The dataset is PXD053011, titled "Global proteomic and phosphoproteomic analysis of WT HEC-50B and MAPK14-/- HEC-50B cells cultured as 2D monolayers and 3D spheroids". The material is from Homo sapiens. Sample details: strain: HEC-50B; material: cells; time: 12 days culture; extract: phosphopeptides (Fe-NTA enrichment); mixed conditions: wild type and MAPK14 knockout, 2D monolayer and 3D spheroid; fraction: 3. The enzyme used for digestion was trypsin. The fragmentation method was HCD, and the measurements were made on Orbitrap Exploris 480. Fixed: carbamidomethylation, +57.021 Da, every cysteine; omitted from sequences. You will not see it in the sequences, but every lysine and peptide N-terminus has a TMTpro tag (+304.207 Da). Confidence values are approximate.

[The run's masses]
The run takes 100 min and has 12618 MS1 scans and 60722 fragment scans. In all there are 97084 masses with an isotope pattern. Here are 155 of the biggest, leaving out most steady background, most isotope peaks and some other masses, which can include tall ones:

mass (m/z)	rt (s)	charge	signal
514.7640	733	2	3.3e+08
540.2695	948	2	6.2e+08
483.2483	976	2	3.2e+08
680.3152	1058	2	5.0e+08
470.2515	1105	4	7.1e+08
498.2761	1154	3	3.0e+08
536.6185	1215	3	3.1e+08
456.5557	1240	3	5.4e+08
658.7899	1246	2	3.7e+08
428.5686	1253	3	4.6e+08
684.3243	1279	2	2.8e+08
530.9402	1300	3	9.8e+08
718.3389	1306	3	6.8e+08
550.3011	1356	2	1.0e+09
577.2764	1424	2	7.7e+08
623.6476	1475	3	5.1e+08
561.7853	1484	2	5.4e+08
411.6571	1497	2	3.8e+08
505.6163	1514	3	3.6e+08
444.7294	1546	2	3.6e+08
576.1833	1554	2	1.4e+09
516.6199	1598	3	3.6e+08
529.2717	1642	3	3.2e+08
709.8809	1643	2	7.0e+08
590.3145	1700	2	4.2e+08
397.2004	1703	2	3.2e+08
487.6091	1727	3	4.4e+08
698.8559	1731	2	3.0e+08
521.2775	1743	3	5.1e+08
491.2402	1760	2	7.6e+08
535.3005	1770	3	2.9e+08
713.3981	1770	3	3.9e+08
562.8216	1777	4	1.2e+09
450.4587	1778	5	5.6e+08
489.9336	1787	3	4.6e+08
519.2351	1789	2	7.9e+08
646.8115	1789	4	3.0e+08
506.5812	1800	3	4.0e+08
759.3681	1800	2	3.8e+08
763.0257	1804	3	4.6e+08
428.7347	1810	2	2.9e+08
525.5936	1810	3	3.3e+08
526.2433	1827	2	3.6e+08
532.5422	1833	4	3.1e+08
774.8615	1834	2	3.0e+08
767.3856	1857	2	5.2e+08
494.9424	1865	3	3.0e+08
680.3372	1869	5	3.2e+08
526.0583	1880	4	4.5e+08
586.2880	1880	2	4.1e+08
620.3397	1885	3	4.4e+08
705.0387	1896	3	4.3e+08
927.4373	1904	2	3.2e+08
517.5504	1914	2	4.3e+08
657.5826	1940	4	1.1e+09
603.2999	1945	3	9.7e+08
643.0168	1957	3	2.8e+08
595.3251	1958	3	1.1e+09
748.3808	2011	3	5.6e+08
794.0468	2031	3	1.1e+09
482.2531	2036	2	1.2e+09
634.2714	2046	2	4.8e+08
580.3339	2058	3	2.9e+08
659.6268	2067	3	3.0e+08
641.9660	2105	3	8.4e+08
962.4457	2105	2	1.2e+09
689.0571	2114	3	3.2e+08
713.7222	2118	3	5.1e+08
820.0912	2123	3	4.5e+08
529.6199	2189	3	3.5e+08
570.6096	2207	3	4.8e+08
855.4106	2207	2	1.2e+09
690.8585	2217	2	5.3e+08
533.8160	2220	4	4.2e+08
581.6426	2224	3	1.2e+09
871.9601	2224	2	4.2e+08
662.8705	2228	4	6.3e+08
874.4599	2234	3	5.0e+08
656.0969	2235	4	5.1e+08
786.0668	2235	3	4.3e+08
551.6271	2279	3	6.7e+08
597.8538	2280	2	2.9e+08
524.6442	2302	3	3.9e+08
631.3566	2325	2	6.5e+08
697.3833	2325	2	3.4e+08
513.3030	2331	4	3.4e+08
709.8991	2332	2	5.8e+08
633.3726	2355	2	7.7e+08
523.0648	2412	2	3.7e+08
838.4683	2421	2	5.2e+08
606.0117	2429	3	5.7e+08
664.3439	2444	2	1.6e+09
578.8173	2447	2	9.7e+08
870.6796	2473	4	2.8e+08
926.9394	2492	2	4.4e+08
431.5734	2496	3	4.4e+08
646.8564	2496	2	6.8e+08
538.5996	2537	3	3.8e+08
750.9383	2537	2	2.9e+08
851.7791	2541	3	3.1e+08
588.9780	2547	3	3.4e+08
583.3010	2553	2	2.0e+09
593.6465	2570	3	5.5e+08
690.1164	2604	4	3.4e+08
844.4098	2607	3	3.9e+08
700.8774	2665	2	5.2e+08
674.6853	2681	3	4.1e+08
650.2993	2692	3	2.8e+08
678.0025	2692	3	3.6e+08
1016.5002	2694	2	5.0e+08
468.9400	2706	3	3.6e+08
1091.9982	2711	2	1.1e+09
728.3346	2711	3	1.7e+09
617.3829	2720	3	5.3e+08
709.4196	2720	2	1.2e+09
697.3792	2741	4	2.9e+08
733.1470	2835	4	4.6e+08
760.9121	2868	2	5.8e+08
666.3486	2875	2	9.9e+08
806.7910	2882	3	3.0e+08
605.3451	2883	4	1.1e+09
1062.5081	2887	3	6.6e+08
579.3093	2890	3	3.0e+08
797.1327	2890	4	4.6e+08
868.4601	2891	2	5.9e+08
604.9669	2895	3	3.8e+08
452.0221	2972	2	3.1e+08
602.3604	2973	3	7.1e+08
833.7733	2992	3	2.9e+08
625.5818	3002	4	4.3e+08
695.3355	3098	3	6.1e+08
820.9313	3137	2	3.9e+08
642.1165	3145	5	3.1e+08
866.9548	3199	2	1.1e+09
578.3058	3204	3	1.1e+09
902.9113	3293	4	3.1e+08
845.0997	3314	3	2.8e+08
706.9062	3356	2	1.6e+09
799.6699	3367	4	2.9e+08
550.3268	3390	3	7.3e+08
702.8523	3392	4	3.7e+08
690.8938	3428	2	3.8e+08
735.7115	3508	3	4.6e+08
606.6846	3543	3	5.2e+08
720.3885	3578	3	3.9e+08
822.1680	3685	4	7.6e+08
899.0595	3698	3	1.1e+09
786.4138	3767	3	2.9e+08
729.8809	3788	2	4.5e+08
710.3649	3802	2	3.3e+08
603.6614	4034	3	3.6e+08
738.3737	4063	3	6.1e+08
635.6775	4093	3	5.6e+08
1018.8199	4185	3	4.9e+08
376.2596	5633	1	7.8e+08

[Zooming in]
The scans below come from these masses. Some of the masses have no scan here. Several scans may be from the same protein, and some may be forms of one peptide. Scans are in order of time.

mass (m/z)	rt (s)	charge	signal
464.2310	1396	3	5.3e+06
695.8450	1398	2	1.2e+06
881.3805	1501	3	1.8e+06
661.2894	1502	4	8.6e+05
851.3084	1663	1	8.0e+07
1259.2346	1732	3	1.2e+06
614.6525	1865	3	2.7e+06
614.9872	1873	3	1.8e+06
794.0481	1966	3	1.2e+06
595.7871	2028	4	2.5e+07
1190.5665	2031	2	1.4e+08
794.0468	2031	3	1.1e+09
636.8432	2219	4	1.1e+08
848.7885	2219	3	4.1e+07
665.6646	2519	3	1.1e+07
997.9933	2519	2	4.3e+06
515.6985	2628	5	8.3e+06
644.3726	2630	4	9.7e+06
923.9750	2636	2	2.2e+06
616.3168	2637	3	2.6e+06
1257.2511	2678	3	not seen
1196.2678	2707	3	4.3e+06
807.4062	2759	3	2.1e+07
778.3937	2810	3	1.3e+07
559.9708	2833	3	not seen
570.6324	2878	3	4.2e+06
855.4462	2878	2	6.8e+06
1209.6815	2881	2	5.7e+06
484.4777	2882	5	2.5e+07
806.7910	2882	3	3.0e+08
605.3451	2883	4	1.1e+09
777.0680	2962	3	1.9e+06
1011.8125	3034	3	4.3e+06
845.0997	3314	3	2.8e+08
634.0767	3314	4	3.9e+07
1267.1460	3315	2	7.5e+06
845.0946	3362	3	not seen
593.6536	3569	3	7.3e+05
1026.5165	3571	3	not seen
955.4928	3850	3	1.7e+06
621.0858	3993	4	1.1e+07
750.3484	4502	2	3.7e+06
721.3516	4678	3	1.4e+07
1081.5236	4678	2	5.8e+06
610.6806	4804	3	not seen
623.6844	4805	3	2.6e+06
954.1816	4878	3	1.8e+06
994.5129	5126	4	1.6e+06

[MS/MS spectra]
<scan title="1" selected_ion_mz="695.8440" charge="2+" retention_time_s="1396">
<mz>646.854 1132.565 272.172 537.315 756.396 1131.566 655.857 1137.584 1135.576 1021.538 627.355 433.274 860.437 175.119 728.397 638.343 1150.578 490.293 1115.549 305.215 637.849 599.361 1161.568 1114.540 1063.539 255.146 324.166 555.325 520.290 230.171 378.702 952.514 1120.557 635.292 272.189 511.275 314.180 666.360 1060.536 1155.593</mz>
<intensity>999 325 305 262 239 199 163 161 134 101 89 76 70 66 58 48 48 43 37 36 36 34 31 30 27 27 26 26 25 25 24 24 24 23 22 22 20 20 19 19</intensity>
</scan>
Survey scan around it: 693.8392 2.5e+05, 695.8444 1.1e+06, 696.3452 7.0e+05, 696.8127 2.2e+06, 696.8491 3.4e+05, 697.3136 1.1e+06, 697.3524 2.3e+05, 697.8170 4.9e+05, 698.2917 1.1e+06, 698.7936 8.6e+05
Fragment ions:
ion	m/z
prec-98^2+	646.85
y2	272.17
y5-98	537.32
b4	756.40
b7-98	1021.54
b3	627.36
b1	433.27
y8-98	860.44
y1	175.12
a4	728.40
b2	490.29
intact tag	305.22
a3	599.36
y2-17	255.15
b4^2+	378.70
b6	952.51
y5	635.29
b7-98^2+	511.28
y6-98	666.36
Top hit: QGHEPVS[+79.9663]PR
Probability: 0.99
Not ruled out: n/a

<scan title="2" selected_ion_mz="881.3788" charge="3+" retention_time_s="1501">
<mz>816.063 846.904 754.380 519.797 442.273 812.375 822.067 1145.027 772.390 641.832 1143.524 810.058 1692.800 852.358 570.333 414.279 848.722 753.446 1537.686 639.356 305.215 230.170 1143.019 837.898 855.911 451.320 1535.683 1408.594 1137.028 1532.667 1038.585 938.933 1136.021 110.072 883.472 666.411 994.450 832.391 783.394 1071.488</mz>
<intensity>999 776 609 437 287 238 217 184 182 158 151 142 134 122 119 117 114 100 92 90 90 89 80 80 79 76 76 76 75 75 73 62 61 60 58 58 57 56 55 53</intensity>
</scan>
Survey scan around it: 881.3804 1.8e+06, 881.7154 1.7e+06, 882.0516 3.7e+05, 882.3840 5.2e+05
Fragment ions:
ion	m/z
y12-98^2+	846.90
b4-98	754.38
y6^2+	519.80
b1	442.27
y8^2+	641.83
y12-98	1692.80
b4	852.36
b2	570.33
a1	414.28
prec-98^3+	848.72
y4	753.45
b3-98	639.36
intact tag	305.22
y1	451.32
y6	1038.59
immonium H	110.07
y3	666.41
Top hit: HQS[+79.9663]DPS[+79.9663]EDEDERSSQK
Probability: 0.99
Not ruled out: n/a

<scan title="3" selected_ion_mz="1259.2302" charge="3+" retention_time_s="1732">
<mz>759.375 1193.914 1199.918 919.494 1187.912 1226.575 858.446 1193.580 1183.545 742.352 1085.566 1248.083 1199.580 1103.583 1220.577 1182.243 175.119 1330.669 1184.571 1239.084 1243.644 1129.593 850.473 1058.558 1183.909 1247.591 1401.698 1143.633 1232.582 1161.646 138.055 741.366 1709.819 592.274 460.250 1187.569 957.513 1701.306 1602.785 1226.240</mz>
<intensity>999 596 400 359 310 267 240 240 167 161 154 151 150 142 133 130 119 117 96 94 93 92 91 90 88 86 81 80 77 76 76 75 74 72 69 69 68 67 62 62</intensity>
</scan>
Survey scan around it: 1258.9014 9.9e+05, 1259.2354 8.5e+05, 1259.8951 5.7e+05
Fragment ions:
ion	m/z
y7	759.38
b6-98	919.49
prec-98^3+ isotope	1226.58
y8	858.45
b8-98	1183.55
y7-17	742.35
y25^2+ isotope	1248.08
y1	175.12
y13	1330.67
y25-17^2+	1239.08
y12	1243.64
y11	1129.59
b5	850.47
y10	1058.56
y25^2+	1247.59
y14	1401.70
y7-18	741.37
b8-98^2+	592.27
b6-98^2+	460.25
y9	957.51
y16	1602.79
prec-98^3+	1226.24
Top hit: SSSQRS[+79.9663]PS[+79.9663]PGPNHTSNSSNASNATVVPQNSSAR via the M+1 peak
Probability: 0.80
Not ruled out: n/a

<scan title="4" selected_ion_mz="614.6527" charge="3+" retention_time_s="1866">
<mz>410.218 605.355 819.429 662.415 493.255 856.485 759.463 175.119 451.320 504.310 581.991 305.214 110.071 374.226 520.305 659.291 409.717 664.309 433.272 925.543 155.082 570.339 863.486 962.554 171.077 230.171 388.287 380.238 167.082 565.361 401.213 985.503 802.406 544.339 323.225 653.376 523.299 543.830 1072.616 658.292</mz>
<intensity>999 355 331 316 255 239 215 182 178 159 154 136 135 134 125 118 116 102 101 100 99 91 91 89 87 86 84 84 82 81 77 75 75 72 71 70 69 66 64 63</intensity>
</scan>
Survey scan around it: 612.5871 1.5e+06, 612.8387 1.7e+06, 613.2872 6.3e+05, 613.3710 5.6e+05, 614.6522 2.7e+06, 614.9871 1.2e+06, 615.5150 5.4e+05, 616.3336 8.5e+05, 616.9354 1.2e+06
Fragment ions:
ion	m/z
b5^2+	410.22
b5	819.43
y3	662.42
b7-98^2+	493.26
y4	759.46
y1	451.32
prec-98^3+	581.99
intact tag	305.21
y6-98	925.54
y4^2+	380.24
y2	565.36
b5-18^2+	401.21
b7-98	985.50
b5-17	802.41
Top hit: RDAGDPS[+79.9663]PPNK
Probability: 0.99
Not ruled out: n/a

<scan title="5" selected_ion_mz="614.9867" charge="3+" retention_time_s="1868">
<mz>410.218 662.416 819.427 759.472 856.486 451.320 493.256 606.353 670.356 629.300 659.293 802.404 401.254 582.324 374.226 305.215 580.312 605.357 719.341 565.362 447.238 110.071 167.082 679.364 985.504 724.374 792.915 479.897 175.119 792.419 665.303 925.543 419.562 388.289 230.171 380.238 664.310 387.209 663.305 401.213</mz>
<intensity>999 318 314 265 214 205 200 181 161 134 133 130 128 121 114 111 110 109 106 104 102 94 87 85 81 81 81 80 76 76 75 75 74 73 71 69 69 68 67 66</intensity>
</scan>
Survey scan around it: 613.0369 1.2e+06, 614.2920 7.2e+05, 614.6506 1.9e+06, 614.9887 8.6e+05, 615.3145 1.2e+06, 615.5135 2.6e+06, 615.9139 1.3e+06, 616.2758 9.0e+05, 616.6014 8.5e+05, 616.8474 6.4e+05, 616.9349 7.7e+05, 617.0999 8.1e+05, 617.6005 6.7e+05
Fragment ions:
ion	m/z
b5^2+	410.22
y3	662.42
b5	819.43
y4	759.47
y1	451.32
b7-98^2+	493.26
b5-17	802.40
intact tag	305.22
y2	565.36
b7-98	985.50
y6-98	925.54
y4^2+	380.24
b5-18^2+	401.21
Top hit: RDAGDPS[+79.9663]PPNK via the M+1 peak
Probability: 0.99
Not ruled out: n/a

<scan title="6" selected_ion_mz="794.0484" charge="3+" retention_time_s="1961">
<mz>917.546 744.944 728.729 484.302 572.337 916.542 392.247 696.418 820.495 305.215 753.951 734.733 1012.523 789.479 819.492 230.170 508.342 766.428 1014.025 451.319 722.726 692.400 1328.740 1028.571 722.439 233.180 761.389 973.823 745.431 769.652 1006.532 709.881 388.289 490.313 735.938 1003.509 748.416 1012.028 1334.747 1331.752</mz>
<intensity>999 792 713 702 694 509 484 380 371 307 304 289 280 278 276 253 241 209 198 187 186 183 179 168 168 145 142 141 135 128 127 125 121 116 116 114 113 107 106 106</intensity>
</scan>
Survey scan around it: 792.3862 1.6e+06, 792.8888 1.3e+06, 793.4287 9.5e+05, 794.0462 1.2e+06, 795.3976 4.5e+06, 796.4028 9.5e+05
Fragment ions:
ion	m/z
intact tag	305.22
y2	508.34
y4	766.43
y1	451.32
prec-98^3+	761.39
b4^2+	490.31
y4-18	748.42
Top hit: KGNAEGS[+79.9663]S[+79.9663]DEEGK
Probability: 0.90
Not ruled out: n/a

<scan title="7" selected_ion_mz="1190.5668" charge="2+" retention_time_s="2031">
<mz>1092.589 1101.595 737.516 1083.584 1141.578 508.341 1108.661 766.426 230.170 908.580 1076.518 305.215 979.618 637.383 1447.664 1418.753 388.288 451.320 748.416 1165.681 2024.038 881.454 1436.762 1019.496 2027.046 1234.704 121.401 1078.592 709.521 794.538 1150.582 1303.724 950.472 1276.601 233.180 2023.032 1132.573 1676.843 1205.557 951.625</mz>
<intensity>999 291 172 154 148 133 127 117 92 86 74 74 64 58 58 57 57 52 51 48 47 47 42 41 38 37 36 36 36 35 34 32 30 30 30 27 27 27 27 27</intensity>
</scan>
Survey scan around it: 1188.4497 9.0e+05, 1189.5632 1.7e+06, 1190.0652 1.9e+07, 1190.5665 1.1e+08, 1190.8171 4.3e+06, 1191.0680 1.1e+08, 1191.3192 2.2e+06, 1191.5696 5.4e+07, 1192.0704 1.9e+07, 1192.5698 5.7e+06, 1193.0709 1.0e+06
The same neutral mass as scan 6, in a different charge state. Recurring here: that scan's y1, y2 and y4.
Fragment ions:
ion	m/z
b1	737.52
prec-98^2+	1141.58
y2	508.34
b5	1108.66
y4	766.43
b3	908.58
intact tag	305.22
b4	979.62
y3	637.38
y1	451.32
y4-18	748.42
b6	1165.68
y5	881.45
b7-98	1234.70
a1	709.52
b2	794.54
y6-98	950.47
a4	951.63
Top hit: KGNAEGS[+79.9663]S[+79.9663]DEEGK
Probability: 0.99
Not ruled out: n/a

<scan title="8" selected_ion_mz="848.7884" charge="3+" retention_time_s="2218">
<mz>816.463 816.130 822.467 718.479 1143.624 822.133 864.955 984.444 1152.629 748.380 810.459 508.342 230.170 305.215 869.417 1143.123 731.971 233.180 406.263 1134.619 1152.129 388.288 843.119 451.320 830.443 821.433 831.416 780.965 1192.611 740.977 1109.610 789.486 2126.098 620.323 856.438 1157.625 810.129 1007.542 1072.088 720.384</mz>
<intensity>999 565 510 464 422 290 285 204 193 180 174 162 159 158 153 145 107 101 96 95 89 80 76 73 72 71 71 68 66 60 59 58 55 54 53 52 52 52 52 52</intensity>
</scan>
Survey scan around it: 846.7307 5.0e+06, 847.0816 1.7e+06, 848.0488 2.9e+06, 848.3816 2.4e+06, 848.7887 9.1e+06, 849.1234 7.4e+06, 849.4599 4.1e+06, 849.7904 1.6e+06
Fragment ions:
ion	m/z
prec-98^3+ isotope	816.46
prec-98^3+	816.13
y4	718.48
b11-98^2+	864.96
b7	984.44
y2	508.34
intact tag	305.22
b6	869.42
y8-98^2+	731.97
b1	406.26
prec-17^3+	843.12
y1	451.32
b10^2+	830.44
b10-18^2+	821.43
y8^2+	780.97
y9-98^2+	789.49
Top hit: TSSSSDDSKRS[+79.9663]PLGK
Probability: 0.98
Not ruled out: n/a

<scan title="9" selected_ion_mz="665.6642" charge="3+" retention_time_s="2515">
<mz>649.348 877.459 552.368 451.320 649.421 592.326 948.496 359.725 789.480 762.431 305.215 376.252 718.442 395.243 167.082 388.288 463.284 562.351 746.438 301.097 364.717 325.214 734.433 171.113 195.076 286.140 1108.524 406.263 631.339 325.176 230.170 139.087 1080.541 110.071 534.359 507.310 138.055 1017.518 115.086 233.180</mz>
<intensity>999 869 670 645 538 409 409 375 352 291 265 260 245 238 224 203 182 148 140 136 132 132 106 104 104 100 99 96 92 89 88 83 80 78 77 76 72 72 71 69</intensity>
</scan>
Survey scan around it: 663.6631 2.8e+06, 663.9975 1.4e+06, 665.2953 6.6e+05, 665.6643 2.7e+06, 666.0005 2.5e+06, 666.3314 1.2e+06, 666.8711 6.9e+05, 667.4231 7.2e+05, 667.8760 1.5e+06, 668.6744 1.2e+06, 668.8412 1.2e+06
Fragment ions:
ion	m/z
b4	649.35
b6	877.46
y2	552.37
y1	451.32
y3	649.42
b3	592.33
b7	948.50
y4-98^2+	359.73
y5-98	789.48
b5	762.43
intact tag	305.22
b1	376.25
y4-98	718.44
y5-98^2+	395.24
b2	463.28
y3^2+	325.21
a5	734.43
int GL	171.11
int GLD	286.14
b8	1108.52
b4-18	631.34
y2-18	534.36
Top hit: ASEGLDACAS[+79.9663]PTK
Probability: 0.99
Not ruled out: n/a

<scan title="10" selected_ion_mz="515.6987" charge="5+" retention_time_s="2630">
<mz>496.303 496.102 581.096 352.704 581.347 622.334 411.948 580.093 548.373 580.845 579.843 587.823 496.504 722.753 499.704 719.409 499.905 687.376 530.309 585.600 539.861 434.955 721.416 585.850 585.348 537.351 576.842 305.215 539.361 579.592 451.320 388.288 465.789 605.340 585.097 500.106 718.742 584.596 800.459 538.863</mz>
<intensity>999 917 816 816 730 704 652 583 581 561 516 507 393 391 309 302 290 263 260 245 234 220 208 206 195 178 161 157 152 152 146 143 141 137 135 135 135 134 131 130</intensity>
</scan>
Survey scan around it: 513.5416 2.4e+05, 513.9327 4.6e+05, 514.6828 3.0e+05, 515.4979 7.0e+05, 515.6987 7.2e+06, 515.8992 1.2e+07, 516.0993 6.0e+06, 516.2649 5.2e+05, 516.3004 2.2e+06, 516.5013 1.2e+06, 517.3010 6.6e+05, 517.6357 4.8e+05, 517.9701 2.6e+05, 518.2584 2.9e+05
Fragment ions:
ion	m/z
prec-98^5+ isotope	496.30
prec-98^5+	496.10
b4^2+	352.70
b9-98^2+	622.33
y5^3+	411.95
y2	548.37
b8^2+	587.82
prec-98^5+ 2nd isotope	496.50
b4-17	687.38
b7^2+	530.31
intact tag	305.22
y1	451.32
b6^2+	465.79
b5-17	800.46
Top hit: RAGDLLEDS[+79.9663]PKRPK
Probability: 0.99
Not ruled out: n/a

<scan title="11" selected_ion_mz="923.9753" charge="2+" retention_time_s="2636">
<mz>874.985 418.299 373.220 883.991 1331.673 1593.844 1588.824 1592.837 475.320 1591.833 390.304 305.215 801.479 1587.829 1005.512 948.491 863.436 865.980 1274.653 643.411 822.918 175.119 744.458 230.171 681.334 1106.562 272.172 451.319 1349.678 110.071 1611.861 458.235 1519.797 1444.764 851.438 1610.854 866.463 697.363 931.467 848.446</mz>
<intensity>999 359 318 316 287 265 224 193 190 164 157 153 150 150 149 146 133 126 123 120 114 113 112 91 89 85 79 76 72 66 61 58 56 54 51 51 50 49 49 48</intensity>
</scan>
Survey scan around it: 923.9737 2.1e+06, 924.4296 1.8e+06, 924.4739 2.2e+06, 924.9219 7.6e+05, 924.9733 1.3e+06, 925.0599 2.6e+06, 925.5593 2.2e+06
Fragment ions:
ion	m/z
prec-98^2+	874.99
b1	418.30
y3	373.22
y15-98	1331.67
b2	475.32
a1	390.30
intact tag	305.22
b6	801.48
y11-98	1005.51
y10-98	948.49
y14-98	1274.65
b4	643.41
y1	175.12
b5	744.46
y12-98	1106.56
y9-98	851.44
y7-98	697.36
Top hit: LGPATGPPGPSAS[+79.9663]PTR
Probability: 0.85
Not ruled out: LGPATGPPGPS[+79.9663]ASPTR 0.15

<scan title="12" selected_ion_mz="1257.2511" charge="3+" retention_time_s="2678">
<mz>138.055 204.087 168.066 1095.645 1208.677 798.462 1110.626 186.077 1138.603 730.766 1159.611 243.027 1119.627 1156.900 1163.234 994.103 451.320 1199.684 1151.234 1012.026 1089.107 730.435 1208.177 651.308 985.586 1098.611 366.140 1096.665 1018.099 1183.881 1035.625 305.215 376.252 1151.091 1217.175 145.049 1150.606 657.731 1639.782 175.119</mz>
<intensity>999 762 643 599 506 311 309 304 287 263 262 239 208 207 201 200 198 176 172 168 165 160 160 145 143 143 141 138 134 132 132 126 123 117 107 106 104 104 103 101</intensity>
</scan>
Fragment ions: no ion series assigned
Top hit: none found

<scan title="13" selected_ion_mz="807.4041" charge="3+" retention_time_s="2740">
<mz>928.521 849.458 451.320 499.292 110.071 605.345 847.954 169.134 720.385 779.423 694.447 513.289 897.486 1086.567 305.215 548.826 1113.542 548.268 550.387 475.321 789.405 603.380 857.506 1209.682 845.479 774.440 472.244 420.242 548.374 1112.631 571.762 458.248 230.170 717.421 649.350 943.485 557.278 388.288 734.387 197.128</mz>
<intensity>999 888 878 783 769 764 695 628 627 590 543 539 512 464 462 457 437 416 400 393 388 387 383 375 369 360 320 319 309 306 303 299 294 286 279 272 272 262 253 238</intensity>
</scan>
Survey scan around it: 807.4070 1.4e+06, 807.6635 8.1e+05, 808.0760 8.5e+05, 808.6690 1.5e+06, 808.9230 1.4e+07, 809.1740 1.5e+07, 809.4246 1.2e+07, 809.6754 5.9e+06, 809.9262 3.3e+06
Fragment ions:
ion	m/z
y1	451.32
y7-18^2+	499.29
immonium H	110.07
y9^2+	605.35
y4	694.45
intact tag	305.22
b8-98	1113.54
y2	550.39
y5	857.51
y9	1209.68
b6^2+	472.24
y8	1112.63
b6	943.49
b8-98^2+	557.28
Top hit: SLEGDHS[+79.9663]TPPSAYGSVK
Probability: 0.50
Not ruled out: SLEGDHST[+79.9663]PPSAYGSVK 0.35

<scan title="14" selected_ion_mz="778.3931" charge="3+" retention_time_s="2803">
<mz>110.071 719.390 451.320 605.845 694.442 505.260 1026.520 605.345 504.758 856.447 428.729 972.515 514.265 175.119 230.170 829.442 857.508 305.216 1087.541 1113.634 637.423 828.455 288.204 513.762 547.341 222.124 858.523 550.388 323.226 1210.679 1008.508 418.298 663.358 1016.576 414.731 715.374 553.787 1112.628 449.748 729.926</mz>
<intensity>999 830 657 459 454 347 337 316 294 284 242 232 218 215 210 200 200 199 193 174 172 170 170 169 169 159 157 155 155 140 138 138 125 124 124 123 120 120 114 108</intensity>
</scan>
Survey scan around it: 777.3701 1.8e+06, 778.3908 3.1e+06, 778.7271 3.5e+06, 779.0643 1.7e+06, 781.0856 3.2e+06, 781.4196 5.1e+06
Fragment ions:
ion	m/z
immonium H	110.07
b4	719.39
y1	451.32
y9^2+ isotope	605.85
y4	694.44
b7-98	1026.52
y9^2+	605.35
b5	856.45
b5^2+	428.73
b7-98^2+ isotope	514.27
y5	857.51
intact tag	305.22
y3	637.42
a5	828.46
b7-98^2+	513.76
b2	547.34
y2	550.39
b1	418.30
y8	1112.63
Top hit: LEGDHST[+79.9663]PPSAYGSVK
Probability: 0.50
Not ruled out: LEGDHS[+79.9663]TPPSAYGSVK 0.45

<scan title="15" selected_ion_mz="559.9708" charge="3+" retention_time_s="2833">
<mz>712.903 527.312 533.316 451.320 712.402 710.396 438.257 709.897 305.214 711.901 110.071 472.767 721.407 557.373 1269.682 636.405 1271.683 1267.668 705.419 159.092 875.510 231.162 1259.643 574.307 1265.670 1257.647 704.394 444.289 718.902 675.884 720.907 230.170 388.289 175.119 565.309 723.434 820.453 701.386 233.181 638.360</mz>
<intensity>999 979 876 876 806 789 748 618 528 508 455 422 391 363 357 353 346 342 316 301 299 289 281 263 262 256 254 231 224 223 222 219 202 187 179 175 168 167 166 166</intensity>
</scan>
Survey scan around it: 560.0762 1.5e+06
Fragment ions:
ion	m/z
prec-98^3+	527.31
y1	451.32
b4^2+	438.26
intact tag	305.21
b5-98^2+	472.77
b2-17	557.37
y3	636.41
y4-98	705.42
immonium W	159.09
b4	875.51
b1^2+	231.16
b7-98^2+	565.31
y5-98	820.45
Top hit: RLWDS[+79.9663]GQK
Probability: 0.99
Not ruled out: n/a

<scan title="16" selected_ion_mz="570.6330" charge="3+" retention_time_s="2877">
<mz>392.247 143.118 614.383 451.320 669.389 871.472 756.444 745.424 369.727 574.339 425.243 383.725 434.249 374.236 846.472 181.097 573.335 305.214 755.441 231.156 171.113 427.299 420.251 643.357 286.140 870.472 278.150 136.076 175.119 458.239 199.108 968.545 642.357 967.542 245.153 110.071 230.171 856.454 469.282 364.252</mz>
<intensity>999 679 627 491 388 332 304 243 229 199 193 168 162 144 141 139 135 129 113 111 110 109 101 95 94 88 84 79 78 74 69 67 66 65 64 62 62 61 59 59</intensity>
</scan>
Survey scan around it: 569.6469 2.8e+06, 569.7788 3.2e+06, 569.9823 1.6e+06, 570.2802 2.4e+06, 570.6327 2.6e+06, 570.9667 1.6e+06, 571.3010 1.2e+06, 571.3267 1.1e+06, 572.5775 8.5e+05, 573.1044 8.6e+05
Fragment ions:
ion	m/z
b1	392.25
y2	614.38
y1	451.32
b4-98	669.39
y3	745.42
y4	846.47
int PT-18	181.10
intact tag	305.21
int PT-28	171.11
immonium Y	136.08
int PT	199.11
a1	364.25
Top hit: SPPT[+79.9663]PTMYK
Probability: 0.98
Not ruled out: n/a

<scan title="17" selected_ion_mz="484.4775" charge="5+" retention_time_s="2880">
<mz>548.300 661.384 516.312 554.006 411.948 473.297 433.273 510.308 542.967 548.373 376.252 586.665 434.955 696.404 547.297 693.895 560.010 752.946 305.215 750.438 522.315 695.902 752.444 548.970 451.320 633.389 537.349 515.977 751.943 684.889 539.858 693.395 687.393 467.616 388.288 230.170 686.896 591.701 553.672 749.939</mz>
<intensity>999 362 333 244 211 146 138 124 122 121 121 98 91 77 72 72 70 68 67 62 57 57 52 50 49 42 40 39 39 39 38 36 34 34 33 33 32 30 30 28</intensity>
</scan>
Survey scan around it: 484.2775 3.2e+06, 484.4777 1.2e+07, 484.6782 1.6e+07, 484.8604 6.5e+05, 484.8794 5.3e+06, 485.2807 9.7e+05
Compared with scan 10, the neutral mass is about 156.11 Da lighter. The peaks in common include that scan's y1, y2 and y5^3+.
Fragment ions:
ion	m/z
b3	548.30
b4	661.38
y5^3+	411.95
b2	433.27
y2	548.37
b1	376.25
y9^3+	586.67
intact tag	305.22
y8^3+	548.97
y1	451.32
a4	633.39
y6^3+	467.62
Top hit: AGDLLEDS[+79.9663]PKRPK
Probability: 0.99
Not ruled out: n/a

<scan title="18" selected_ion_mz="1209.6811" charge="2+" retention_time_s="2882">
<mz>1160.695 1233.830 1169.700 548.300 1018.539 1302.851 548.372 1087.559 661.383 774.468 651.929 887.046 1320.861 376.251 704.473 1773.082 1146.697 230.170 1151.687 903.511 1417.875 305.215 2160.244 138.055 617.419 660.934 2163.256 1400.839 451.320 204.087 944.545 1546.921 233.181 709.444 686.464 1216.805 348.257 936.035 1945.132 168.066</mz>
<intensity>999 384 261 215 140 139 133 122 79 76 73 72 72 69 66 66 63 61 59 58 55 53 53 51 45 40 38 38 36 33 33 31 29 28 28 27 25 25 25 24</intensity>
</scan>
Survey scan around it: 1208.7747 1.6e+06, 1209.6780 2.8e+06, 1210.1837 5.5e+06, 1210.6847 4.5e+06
The same neutral mass as scan 17, in a different charge state and at about the same time. Recurring here: scan 17's b1, b3, b4, y1 and y2.
Fragment ions:
ion	m/z
prec-98^2+	1160.70
y5	1233.83
b3	548.30
b7	1018.54
y6-98	1302.85
y2	548.37
b8-98	1087.56
b4	661.38
b5	774.47
y6-98^2+	651.93
y10-98^2+	887.05
b1	376.25
y3	704.47
y10-98	1773.08
b6	903.51
y7-98	1417.88
intact tag	305.22
y1	451.32
y8-98	1546.92
y7-98^2+	709.44
y3-18	686.46
y5-17	1216.81
a1	348.26
y10^2+	936.04
y12-98	1945.13
Top hit: AGDLLEDS[+79.9663]PKRPK
Probability: 0.99
Not ruled out: n/a

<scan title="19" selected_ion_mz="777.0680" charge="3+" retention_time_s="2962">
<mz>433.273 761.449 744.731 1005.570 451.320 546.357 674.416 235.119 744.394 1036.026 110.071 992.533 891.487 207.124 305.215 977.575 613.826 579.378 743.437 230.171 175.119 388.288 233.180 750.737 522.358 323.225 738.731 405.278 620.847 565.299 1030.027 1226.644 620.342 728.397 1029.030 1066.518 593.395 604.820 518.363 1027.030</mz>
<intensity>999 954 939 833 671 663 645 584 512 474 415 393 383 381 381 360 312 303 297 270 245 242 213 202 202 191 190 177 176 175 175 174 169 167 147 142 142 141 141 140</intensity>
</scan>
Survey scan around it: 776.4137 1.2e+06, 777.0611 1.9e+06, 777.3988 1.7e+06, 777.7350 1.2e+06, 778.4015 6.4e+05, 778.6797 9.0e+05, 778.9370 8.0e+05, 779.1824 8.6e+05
Fragment ions:
ion	m/z
b1	433.27
b4	761.45
b6	1005.57
y1	451.32
b2	546.36
b3	674.42
int PH	235.12
immonium H	110.07
y6-98	992.53
y5-98	891.49
int PH-28	207.12
intact tag	305.22
a6	977.58
y8-98^2+	613.83
y2	579.38
b4-18	743.44
a1	405.28
b8^2+ isotope	620.85
y7-98^2+	565.30
y8-98	1226.64
b8^2+	620.34
a2	518.36
Top hit: QIQSPFPHTNS[+79.9663]EQK
Probability: 0.98
Not ruled out: n/a

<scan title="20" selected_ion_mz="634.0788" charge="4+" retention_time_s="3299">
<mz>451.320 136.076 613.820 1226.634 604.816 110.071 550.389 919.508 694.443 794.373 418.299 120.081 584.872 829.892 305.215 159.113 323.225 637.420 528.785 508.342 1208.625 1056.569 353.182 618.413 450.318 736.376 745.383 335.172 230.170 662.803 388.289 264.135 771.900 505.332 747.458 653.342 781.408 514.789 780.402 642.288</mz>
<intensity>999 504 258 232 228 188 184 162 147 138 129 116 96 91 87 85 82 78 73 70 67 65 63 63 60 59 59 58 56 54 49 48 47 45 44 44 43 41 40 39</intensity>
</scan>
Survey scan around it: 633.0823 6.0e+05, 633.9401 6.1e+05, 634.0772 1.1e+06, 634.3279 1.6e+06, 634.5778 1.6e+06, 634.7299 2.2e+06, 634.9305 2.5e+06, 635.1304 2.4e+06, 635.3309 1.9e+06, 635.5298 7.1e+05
Fragment ions:
ion	m/z
y1	451.32
immonium Y	136.08
b9-98^2+	613.82
b9-98	1226.63
immonium H	110.07
y2	550.39
b6	919.51
y4	694.44
b12-18^2+	794.37
b1	418.30
b13-18^2+	829.89
intact tag	305.22
y3	637.42
b7^2+	528.79
b7	1056.57
int PPSA	353.18
b3	618.41
b9^2+	662.80
b2	505.33
b4	747.46
Top hit: LSLEGDHST[+79.9663]PPSAYGSVK
Probability: 0.65
Not ruled out: LSLEGDHS[+79.9663]TPPSAYGSVK 0.30

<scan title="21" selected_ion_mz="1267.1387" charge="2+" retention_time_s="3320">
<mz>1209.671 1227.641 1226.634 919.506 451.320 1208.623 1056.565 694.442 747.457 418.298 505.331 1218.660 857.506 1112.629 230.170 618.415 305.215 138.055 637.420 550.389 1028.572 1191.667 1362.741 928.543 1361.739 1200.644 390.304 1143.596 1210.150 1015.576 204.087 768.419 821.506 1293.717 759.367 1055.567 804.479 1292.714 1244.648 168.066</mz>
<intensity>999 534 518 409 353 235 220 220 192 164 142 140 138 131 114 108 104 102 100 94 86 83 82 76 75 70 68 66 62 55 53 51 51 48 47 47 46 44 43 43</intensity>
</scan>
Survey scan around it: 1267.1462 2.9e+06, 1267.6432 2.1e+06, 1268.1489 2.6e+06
Fragment ions:
ion	m/z
y9	1209.67
b9-98 isotope	1227.64
b9-98	1226.63
b6	919.51
y1	451.32
b7	1056.57
y4	694.44
b4	747.46
b1	418.30
b2	505.33
y5	857.51
y8	1112.63
b3	618.42
intact tag	305.22
y3	637.42
y2	550.39
a7	1028.57
y9-18	1191.67
y6	928.54
a1	390.30
b8	1143.60
y7	1015.58
y10-98 isotope	1293.72
b5	804.48
y10-98	1292.71
Top hit: LSLEGDHST[+79.9663]PPSAYGSVK
Probability: 0.90
Not ruled out: n/a

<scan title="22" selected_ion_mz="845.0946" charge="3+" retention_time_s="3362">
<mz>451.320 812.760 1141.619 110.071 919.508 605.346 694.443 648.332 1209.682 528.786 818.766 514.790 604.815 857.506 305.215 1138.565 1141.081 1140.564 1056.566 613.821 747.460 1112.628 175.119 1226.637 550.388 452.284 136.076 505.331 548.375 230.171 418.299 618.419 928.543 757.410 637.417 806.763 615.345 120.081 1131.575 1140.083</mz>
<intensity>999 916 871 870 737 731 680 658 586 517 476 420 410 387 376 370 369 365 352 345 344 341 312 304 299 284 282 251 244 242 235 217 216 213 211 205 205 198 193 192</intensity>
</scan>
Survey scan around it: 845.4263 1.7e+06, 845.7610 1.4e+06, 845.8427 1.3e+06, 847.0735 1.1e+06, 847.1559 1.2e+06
Same neutral mass as scan 21, at another charge. The peaks in common include scan 21's y1, y2, y3, y4, y5, y6, y8 and y9.
Fragment ions:
ion	m/z
y1	451.32
immonium H	110.07
b6	919.51
y9^2+	605.35
y4	694.44
y9	1209.68
b7^2+	528.79
y5	857.51
intact tag	305.22
b7	1056.57
b9-98^2+	613.82
b4	747.46
y8	1112.63
b9-98	1226.64
y2	550.39
immonium Y	136.08
b2	505.33
b1	418.30
b3	618.42
y6	928.54
y3	637.42
Top hit: LSLEGDHST[+79.9663]PPSAYGSVK
Probability: 0.70
Not ruled out: LSLEGDHS[+79.9663]TPPSAYGSVK 0.20

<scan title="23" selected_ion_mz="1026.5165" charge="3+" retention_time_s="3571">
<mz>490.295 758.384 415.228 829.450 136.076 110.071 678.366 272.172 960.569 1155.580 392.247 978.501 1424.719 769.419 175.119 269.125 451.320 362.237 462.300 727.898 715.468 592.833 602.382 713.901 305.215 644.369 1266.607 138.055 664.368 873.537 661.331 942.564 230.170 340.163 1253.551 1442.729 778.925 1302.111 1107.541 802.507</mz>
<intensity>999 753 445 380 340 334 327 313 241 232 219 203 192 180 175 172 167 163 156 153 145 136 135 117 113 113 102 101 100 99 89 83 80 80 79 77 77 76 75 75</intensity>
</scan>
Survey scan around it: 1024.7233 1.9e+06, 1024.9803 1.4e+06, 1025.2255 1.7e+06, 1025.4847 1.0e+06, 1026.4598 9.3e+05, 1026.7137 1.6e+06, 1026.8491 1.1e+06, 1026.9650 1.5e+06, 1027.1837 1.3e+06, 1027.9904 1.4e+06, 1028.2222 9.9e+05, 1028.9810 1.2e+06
Fragment ions:
ion	m/z
immonium Y	136.08
immonium H	110.07
b11^2+	678.37
y2	272.17
b7	960.57
y10-98	1155.58
b1	392.25
y13-98	1424.72
b13-18^2+	769.42
y1	175.12
b12^2+	727.90
b4	715.47
b9^2+	592.83
b3	602.38
intact tag	305.22
b6	873.54
b7-18	942.56
y10	1253.55
b5	802.51
Top hit: SPLLSASHSGNVTPTAPPYLQESS[+79.9663]PR
Probability: 0.65
Not ruled out: SPLLSASHSGNVTPTAPPYLQES[+79.9663]SPR 0.25; SPLLSASHSGNVT[+79.9663]PTAPPYLQESSPR 0.05

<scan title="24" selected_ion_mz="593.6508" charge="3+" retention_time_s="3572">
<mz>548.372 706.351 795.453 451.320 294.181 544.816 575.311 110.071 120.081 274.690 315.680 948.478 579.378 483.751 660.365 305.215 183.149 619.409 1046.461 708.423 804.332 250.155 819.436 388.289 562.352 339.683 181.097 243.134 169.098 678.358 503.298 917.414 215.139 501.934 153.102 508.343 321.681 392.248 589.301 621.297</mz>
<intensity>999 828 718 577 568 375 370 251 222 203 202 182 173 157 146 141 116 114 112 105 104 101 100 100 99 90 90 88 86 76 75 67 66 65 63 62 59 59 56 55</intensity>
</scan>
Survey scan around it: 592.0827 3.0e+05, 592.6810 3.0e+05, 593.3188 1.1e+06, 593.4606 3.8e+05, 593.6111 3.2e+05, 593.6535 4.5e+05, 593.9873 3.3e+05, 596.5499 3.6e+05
Fragment ions:
ion	m/z
y2	548.37
b4-98	706.35
y1	451.32
y7-17^2+	544.82
b3-98	575.31
y2^2+	274.69
b6-98	948.48
intact tag	305.22
y3	619.41
b6	1046.46
b4	804.33
b5-98	819.44
int LE	243.13
int AP	169.10
b5	917.41
int LE-28	215.14
b1	392.25
Top hit: SNS[+79.9663]MLELAPK via the M+1 peak
Probability: 0.98
Not ruled out: n/a

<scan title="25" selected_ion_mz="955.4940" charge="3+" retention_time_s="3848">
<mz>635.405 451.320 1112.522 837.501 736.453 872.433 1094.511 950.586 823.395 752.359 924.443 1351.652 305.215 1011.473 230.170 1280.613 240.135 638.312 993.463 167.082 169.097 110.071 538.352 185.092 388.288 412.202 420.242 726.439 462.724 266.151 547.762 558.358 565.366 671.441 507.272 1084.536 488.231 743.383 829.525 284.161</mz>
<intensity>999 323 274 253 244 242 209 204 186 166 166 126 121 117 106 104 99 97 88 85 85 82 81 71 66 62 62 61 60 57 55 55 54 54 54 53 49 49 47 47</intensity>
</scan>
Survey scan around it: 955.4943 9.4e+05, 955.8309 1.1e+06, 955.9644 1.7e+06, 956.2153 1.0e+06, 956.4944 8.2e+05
Fragment ions:
ion	m/z
y3	635.41
y1	451.32
b8	1112.52
y5	837.50
y4	736.45
b8-18	1094.51
y6	950.59
b5	823.40
b4	752.36
b6	924.44
b11	1351.65
intact tag	305.22
b7	1011.47
b10	1280.61
int PAA	240.14
b3	638.31
b7-18	993.46
int PS-18	167.08
int PA	169.10
y2	538.35
int PS	185.09
b1	420.24
int PSV-18	266.15
b2	507.27
int PSV	284.16
Top hit: DSMNATSTPAALS[+79.9663]PSVLTTPSK
Probability: 0.80
Not ruled out: DSMNATSTPAALSPS[+79.9663]VLTTPSK 0.15

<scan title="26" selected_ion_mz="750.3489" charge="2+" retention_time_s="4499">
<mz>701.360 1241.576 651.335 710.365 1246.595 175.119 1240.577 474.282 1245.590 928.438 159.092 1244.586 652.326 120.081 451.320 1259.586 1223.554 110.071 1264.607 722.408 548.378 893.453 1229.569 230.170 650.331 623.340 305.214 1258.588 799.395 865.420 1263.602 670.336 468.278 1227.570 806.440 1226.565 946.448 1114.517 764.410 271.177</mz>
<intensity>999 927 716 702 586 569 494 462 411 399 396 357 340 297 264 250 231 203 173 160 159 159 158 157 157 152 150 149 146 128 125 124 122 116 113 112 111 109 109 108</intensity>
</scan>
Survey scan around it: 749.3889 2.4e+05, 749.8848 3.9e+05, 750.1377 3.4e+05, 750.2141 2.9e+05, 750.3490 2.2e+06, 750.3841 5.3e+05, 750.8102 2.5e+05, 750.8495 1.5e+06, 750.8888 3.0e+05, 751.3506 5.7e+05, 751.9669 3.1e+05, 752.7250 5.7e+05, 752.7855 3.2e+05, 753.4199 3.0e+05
Fragment ions:
ion	m/z
prec-98^2+	701.36
y1	175.12
y3	474.28
b5-98	928.44
immonium W	159.09
b3-98	652.33
immonium F	120.08
intact tag	305.21
b4-98	799.40
y6	865.42
b1	468.28
b6-98	1114.52
y2-17	271.18
Top hit: YS[+79.9663]DFEWLR
Probability: 0.95
Not ruled out: n/a

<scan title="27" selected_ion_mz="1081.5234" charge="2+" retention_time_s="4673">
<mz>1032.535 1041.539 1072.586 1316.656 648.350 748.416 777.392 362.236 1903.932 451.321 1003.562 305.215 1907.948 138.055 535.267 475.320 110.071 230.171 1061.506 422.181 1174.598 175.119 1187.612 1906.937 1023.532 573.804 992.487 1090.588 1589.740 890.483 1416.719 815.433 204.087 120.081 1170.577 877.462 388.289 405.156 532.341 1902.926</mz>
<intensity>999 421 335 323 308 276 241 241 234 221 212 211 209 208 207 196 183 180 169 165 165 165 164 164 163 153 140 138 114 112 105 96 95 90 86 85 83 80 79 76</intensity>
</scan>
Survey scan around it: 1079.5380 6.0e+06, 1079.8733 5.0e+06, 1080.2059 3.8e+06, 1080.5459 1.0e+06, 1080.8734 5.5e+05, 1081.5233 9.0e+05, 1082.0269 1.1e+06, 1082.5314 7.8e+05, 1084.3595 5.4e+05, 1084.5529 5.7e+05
Fragment ions:
ion	m/z
prec-98^2+	1032.54
y9-98	1072.59
y11-98	1316.66
y5	648.35
b5	748.42
y6	777.39
b1	362.24
y8	1003.56
intact tag	305.22
y4	535.27
b2	475.32
b8-98	1061.51
y3	422.18
b9-98	1174.60
y1	175.12
y10-98	1187.61
b7	992.49
y14-98	1589.74
y7	890.48
b11-98	1416.72
b6	877.46
y3-17	405.16
b3	532.34
Top hit: GLGTDEDS[+79.9663]LIEIICSR
Probability: 0.99
Not ruled out: n/a

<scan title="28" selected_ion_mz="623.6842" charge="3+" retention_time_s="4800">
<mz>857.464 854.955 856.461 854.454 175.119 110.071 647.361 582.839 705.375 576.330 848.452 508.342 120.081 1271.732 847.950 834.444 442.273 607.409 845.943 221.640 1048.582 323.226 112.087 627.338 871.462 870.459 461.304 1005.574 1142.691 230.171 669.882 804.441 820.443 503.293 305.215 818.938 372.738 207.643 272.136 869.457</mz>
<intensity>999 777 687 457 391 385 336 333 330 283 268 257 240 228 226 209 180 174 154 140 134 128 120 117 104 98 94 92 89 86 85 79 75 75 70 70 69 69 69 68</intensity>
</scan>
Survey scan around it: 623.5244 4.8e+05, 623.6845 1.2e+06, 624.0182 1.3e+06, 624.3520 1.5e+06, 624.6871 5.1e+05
Fragment ions: no ion series assigned
Top hit: unidentified

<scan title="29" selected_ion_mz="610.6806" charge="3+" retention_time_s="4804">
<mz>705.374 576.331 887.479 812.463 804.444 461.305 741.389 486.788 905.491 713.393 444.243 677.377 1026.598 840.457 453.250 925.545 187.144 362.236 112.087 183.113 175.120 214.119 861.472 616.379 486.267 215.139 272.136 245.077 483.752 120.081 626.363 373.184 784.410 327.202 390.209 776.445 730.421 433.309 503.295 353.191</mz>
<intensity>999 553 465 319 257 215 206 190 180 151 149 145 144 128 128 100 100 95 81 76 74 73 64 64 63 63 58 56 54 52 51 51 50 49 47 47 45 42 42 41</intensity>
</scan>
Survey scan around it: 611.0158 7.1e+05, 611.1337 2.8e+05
Fragment ions:
ion	m/z
b4	705.37
b3	576.33
b6-18	887.48
y7	812.46
b5	804.44
b2	461.31
b6	905.49
y6	713.39
a4	677.38
y9	1026.60
y8	925.55
int TI-28	187.14
b1	362.24
immonium R-17	112.09
y1	175.12
y5	616.38
y4-17	486.27
int TI	215.14
y2-17	272.14
int DE	245.08
y3-17	373.18
y3	390.21
a5	776.45
a2	433.31
y4	503.30
Top hit: GVDEVTIVN[-17.0265]ILTNR
Probability: 0.70
Not ruled out: n/a

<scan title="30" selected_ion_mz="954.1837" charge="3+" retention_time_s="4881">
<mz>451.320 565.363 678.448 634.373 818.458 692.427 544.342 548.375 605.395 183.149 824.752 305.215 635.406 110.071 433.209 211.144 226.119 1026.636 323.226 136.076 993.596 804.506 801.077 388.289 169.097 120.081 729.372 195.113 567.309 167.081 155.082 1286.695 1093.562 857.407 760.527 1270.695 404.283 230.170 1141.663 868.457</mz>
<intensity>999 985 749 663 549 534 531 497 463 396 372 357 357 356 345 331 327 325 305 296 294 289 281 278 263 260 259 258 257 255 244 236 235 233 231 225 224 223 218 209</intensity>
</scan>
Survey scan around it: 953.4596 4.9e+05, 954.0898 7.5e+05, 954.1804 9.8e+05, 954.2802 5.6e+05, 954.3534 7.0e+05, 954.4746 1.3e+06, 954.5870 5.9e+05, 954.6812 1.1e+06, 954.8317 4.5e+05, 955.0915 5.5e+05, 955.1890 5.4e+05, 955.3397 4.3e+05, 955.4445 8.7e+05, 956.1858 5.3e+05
Fragment ions:
ion	m/z
y1	451.32
y2	565.36
y3	678.45
b3-98	544.34
intact tag	305.22
y6	993.60
b11-98	1286.70
b1	404.28
Top hit: VAS[+79.9663]PGSTIDTAPLSSVDSLINK
Probability: 0.85
Not ruled out: n/a

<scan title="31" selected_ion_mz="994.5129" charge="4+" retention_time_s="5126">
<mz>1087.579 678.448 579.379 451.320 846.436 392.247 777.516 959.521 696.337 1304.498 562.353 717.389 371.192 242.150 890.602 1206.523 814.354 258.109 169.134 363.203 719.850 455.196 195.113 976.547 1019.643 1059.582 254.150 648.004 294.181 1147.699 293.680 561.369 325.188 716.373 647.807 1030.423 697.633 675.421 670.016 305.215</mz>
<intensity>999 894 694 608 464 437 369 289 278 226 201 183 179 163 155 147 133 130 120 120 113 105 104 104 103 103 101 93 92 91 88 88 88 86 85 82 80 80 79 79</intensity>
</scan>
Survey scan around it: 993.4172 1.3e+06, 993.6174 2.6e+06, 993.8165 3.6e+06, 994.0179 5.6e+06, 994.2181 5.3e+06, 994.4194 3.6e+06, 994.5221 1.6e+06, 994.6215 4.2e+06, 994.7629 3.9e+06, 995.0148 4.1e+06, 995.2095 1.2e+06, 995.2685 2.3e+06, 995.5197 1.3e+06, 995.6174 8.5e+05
Fragment ions:
ion	m/z
b7	1087.58
y3	678.45
y2	579.38
y1	451.32
b5	846.44
b1	392.25
y4	777.52
b6	959.52
int PPMELQ	696.34
y2-17	562.35
b4	717.39
int ELQ	371.19
int LQ	242.15
y5	890.60
int QE	258.11
int PPME	455.20
int PP	195.11
y6	1019.64
a7	1059.58
int PVG	254.15
int PPV	294.18
y7	1147.70
y2-18	561.37
int PVGA	325.19
intact tag	305.22
Top hit: SPPMELQPPVS[+79.9663]PQQSECNPVGALQELVVQK
Probability: 0.75
Not ruled out: SPPMELQPPVSPQQS[+79.9663]ECNPVGALQELVVQK 0.15

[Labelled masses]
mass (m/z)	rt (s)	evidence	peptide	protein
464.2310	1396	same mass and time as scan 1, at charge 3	QGHEPVS[+79.9663]PR	WAC
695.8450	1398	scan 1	QGHEPVS[+79.9663]PR	WAC
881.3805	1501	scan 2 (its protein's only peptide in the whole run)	HQS[+79.9663]DPS[+79.9663]EDEDERSSQK	SGK3 (rests on one peptide)
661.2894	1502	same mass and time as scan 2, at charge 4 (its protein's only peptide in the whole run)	HQS[+79.9663]DPS[+79.9663]EDEDERSSQK	SGK3 (rests on one peptide)
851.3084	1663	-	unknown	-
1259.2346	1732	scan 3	SSSQRS[+79.9663]PS[+79.9663]PGPNHTSNSSNASNATVVPQNSSAR via the M+1 peak (uncertain)	WAC, if the peptide is right
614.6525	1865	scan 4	RDAGDPS[+79.9663]PPNK	WAC
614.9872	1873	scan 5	RDAGDPS[+79.9663]PPNK via the M+1 peak	WAC
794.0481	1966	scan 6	KGNAEGS[+79.9663]S[+79.9663]DEEGK	HDGF
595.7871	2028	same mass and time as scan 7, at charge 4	KGNAEGS[+79.9663]S[+79.9663]DEEGK	HDGF
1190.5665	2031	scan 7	KGNAEGS[+79.9663]S[+79.9663]DEEGK	HDGF
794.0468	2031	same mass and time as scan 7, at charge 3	KGNAEGS[+79.9663]S[+79.9663]DEEGK	HDGF
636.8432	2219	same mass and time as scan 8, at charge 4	TSSSSDDSKRS[+79.9663]PLGK	ZDHHC5
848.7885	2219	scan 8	TSSSSDDSKRS[+79.9663]PLGK	ZDHHC5
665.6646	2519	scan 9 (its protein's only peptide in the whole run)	ASEGLDACAS[+79.9663]PTK	ZNF516 (rests on one peptide)
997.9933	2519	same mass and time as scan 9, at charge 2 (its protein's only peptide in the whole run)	ASEGLDACAS[+79.9663]PTK	ZNF516 (rests on one peptide)
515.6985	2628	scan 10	RAGDLLEDS[+79.9663]PKRPK	HDGF
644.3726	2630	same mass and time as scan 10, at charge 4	RAGDLLEDS[+79.9663]PKRPK	HDGF
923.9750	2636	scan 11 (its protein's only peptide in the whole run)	LGPATGPPGPSAS[+79.9663]PTR (site uncertain)	ZDHHC8 (rests on one peptide)
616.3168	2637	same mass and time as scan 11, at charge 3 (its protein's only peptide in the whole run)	LGPATGPPGPSAS[+79.9663]PTR (site uncertain)	ZDHHC8 (rests on one peptide)
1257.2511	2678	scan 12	unknown	-
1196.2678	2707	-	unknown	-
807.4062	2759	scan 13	SLEGDHS[+79.9663]TPPSAYGSVK (site uncertain)	ANXA2 (or a close relative)
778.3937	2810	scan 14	LEGDHST[+79.9663]PPSAYGSVK (site uncertain)	ANXA2 (or a close relative)
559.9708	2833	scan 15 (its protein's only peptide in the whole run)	RLWDS[+79.9663]GQK	NACC1 (rests on one peptide)
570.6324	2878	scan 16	SPPT[+79.9663]PTMYK	ZDHHC5
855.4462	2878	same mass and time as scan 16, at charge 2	SPPT[+79.9663]PTMYK	ZDHHC5
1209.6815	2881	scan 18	AGDLLEDS[+79.9663]PKRPK	HDGF
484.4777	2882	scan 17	AGDLLEDS[+79.9663]PKRPK	HDGF
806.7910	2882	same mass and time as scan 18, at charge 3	AGDLLEDS[+79.9663]PKRPK	HDGF
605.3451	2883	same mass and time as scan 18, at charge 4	AGDLLEDS[+79.9663]PKRPK	HDGF
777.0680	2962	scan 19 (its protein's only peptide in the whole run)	QIQSPFPHTNS[+79.9663]EQK	SHISA2 (rests on one peptide)
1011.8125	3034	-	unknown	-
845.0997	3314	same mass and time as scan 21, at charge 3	LSLEGDHST[+79.9663]PPSAYGSVK	ANXA2 (or a close relative)
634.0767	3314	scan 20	LSLEGDHST[+79.9663]PPSAYGSVK (site uncertain)	ANXA2 (or a close relative)
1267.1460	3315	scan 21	LSLEGDHST[+79.9663]PPSAYGSVK	ANXA2 (or a close relative)
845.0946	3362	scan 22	LSLEGDHST[+79.9663]PPSAYGSVK (site uncertain)	ANXA2 (or a close relative)
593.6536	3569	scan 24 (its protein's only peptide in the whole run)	SNS[+79.9663]MLELAPK via the M+1 peak	CGN (rests on one peptide)
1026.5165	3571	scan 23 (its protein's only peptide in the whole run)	SPLLSASHSGNVTPTAPPYLQESS[+79.9663]PR (site uncertain)	PIP4P2 (rests on one peptide)
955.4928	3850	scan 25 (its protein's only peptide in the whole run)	DSMNATSTPAALS[+79.9663]PSVLTTPSK (site uncertain)	HIRA (rests on one peptide)
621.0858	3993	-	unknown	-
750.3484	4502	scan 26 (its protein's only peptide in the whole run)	YS[+79.9663]DFEWLR	SNX3 (rests on one peptide)
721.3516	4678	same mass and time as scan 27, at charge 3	GLGTDEDS[+79.9663]LIEIICSR	ANXA2 (or a close relative)
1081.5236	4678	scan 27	GLGTDEDS[+79.9663]LIEIICSR	ANXA2 (or a close relative)
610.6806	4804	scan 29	GVDEVTIVN[-17.0265]ILTNR (uncertain)	ANXA2, if the peptide is right
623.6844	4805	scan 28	unknown	-
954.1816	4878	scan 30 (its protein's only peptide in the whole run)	VAS[+79.9663]PGSTIDTAPLSSVDSLINK	CGN (rests on one peptide)
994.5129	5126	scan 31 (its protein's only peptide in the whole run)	SPPMELQPPVS[+79.9663]PQQSECNPVGALQELVVQK (site uncertain)	TARBP2 (rests on one peptide)

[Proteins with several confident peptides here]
- Scans 1, 4 and 5: 2 peptides of WW domain-containing adapter protein with coiled-coil (WAC, Q9BTA9). These scans cover residues 47-57 and 505-513 of its 647 residues. Scan 3 may belong here too.
- Scans 6, 7, 10, 17 and 18: 3 peptides of Hepatoma-derived growth factor (HDGF, P51858). These scans cover residues 126-138 and 157-170 of its 240 residues.
- Scans 8 and 16: 2 peptides of Palmitoyltransferase ZDHHC5 (ZDHHC5, Q9C0B5). These scans cover residues 345-353 and 583-597 of its 715 residues.
- Scans 13, 14, 20, 21, 22 and 27: 4 peptides of Annexin A2 (ANXA2, P07355). These scans cover residues 11-28 and 120-135 of its 339 residues. Each could also come from a close relative. Scan 29 may belong here too.
- Scans 24 and 30: 2 peptides of Cingulin (CGN, Q9P2M7). These scans cover residues 153-184 of its 1203 residues.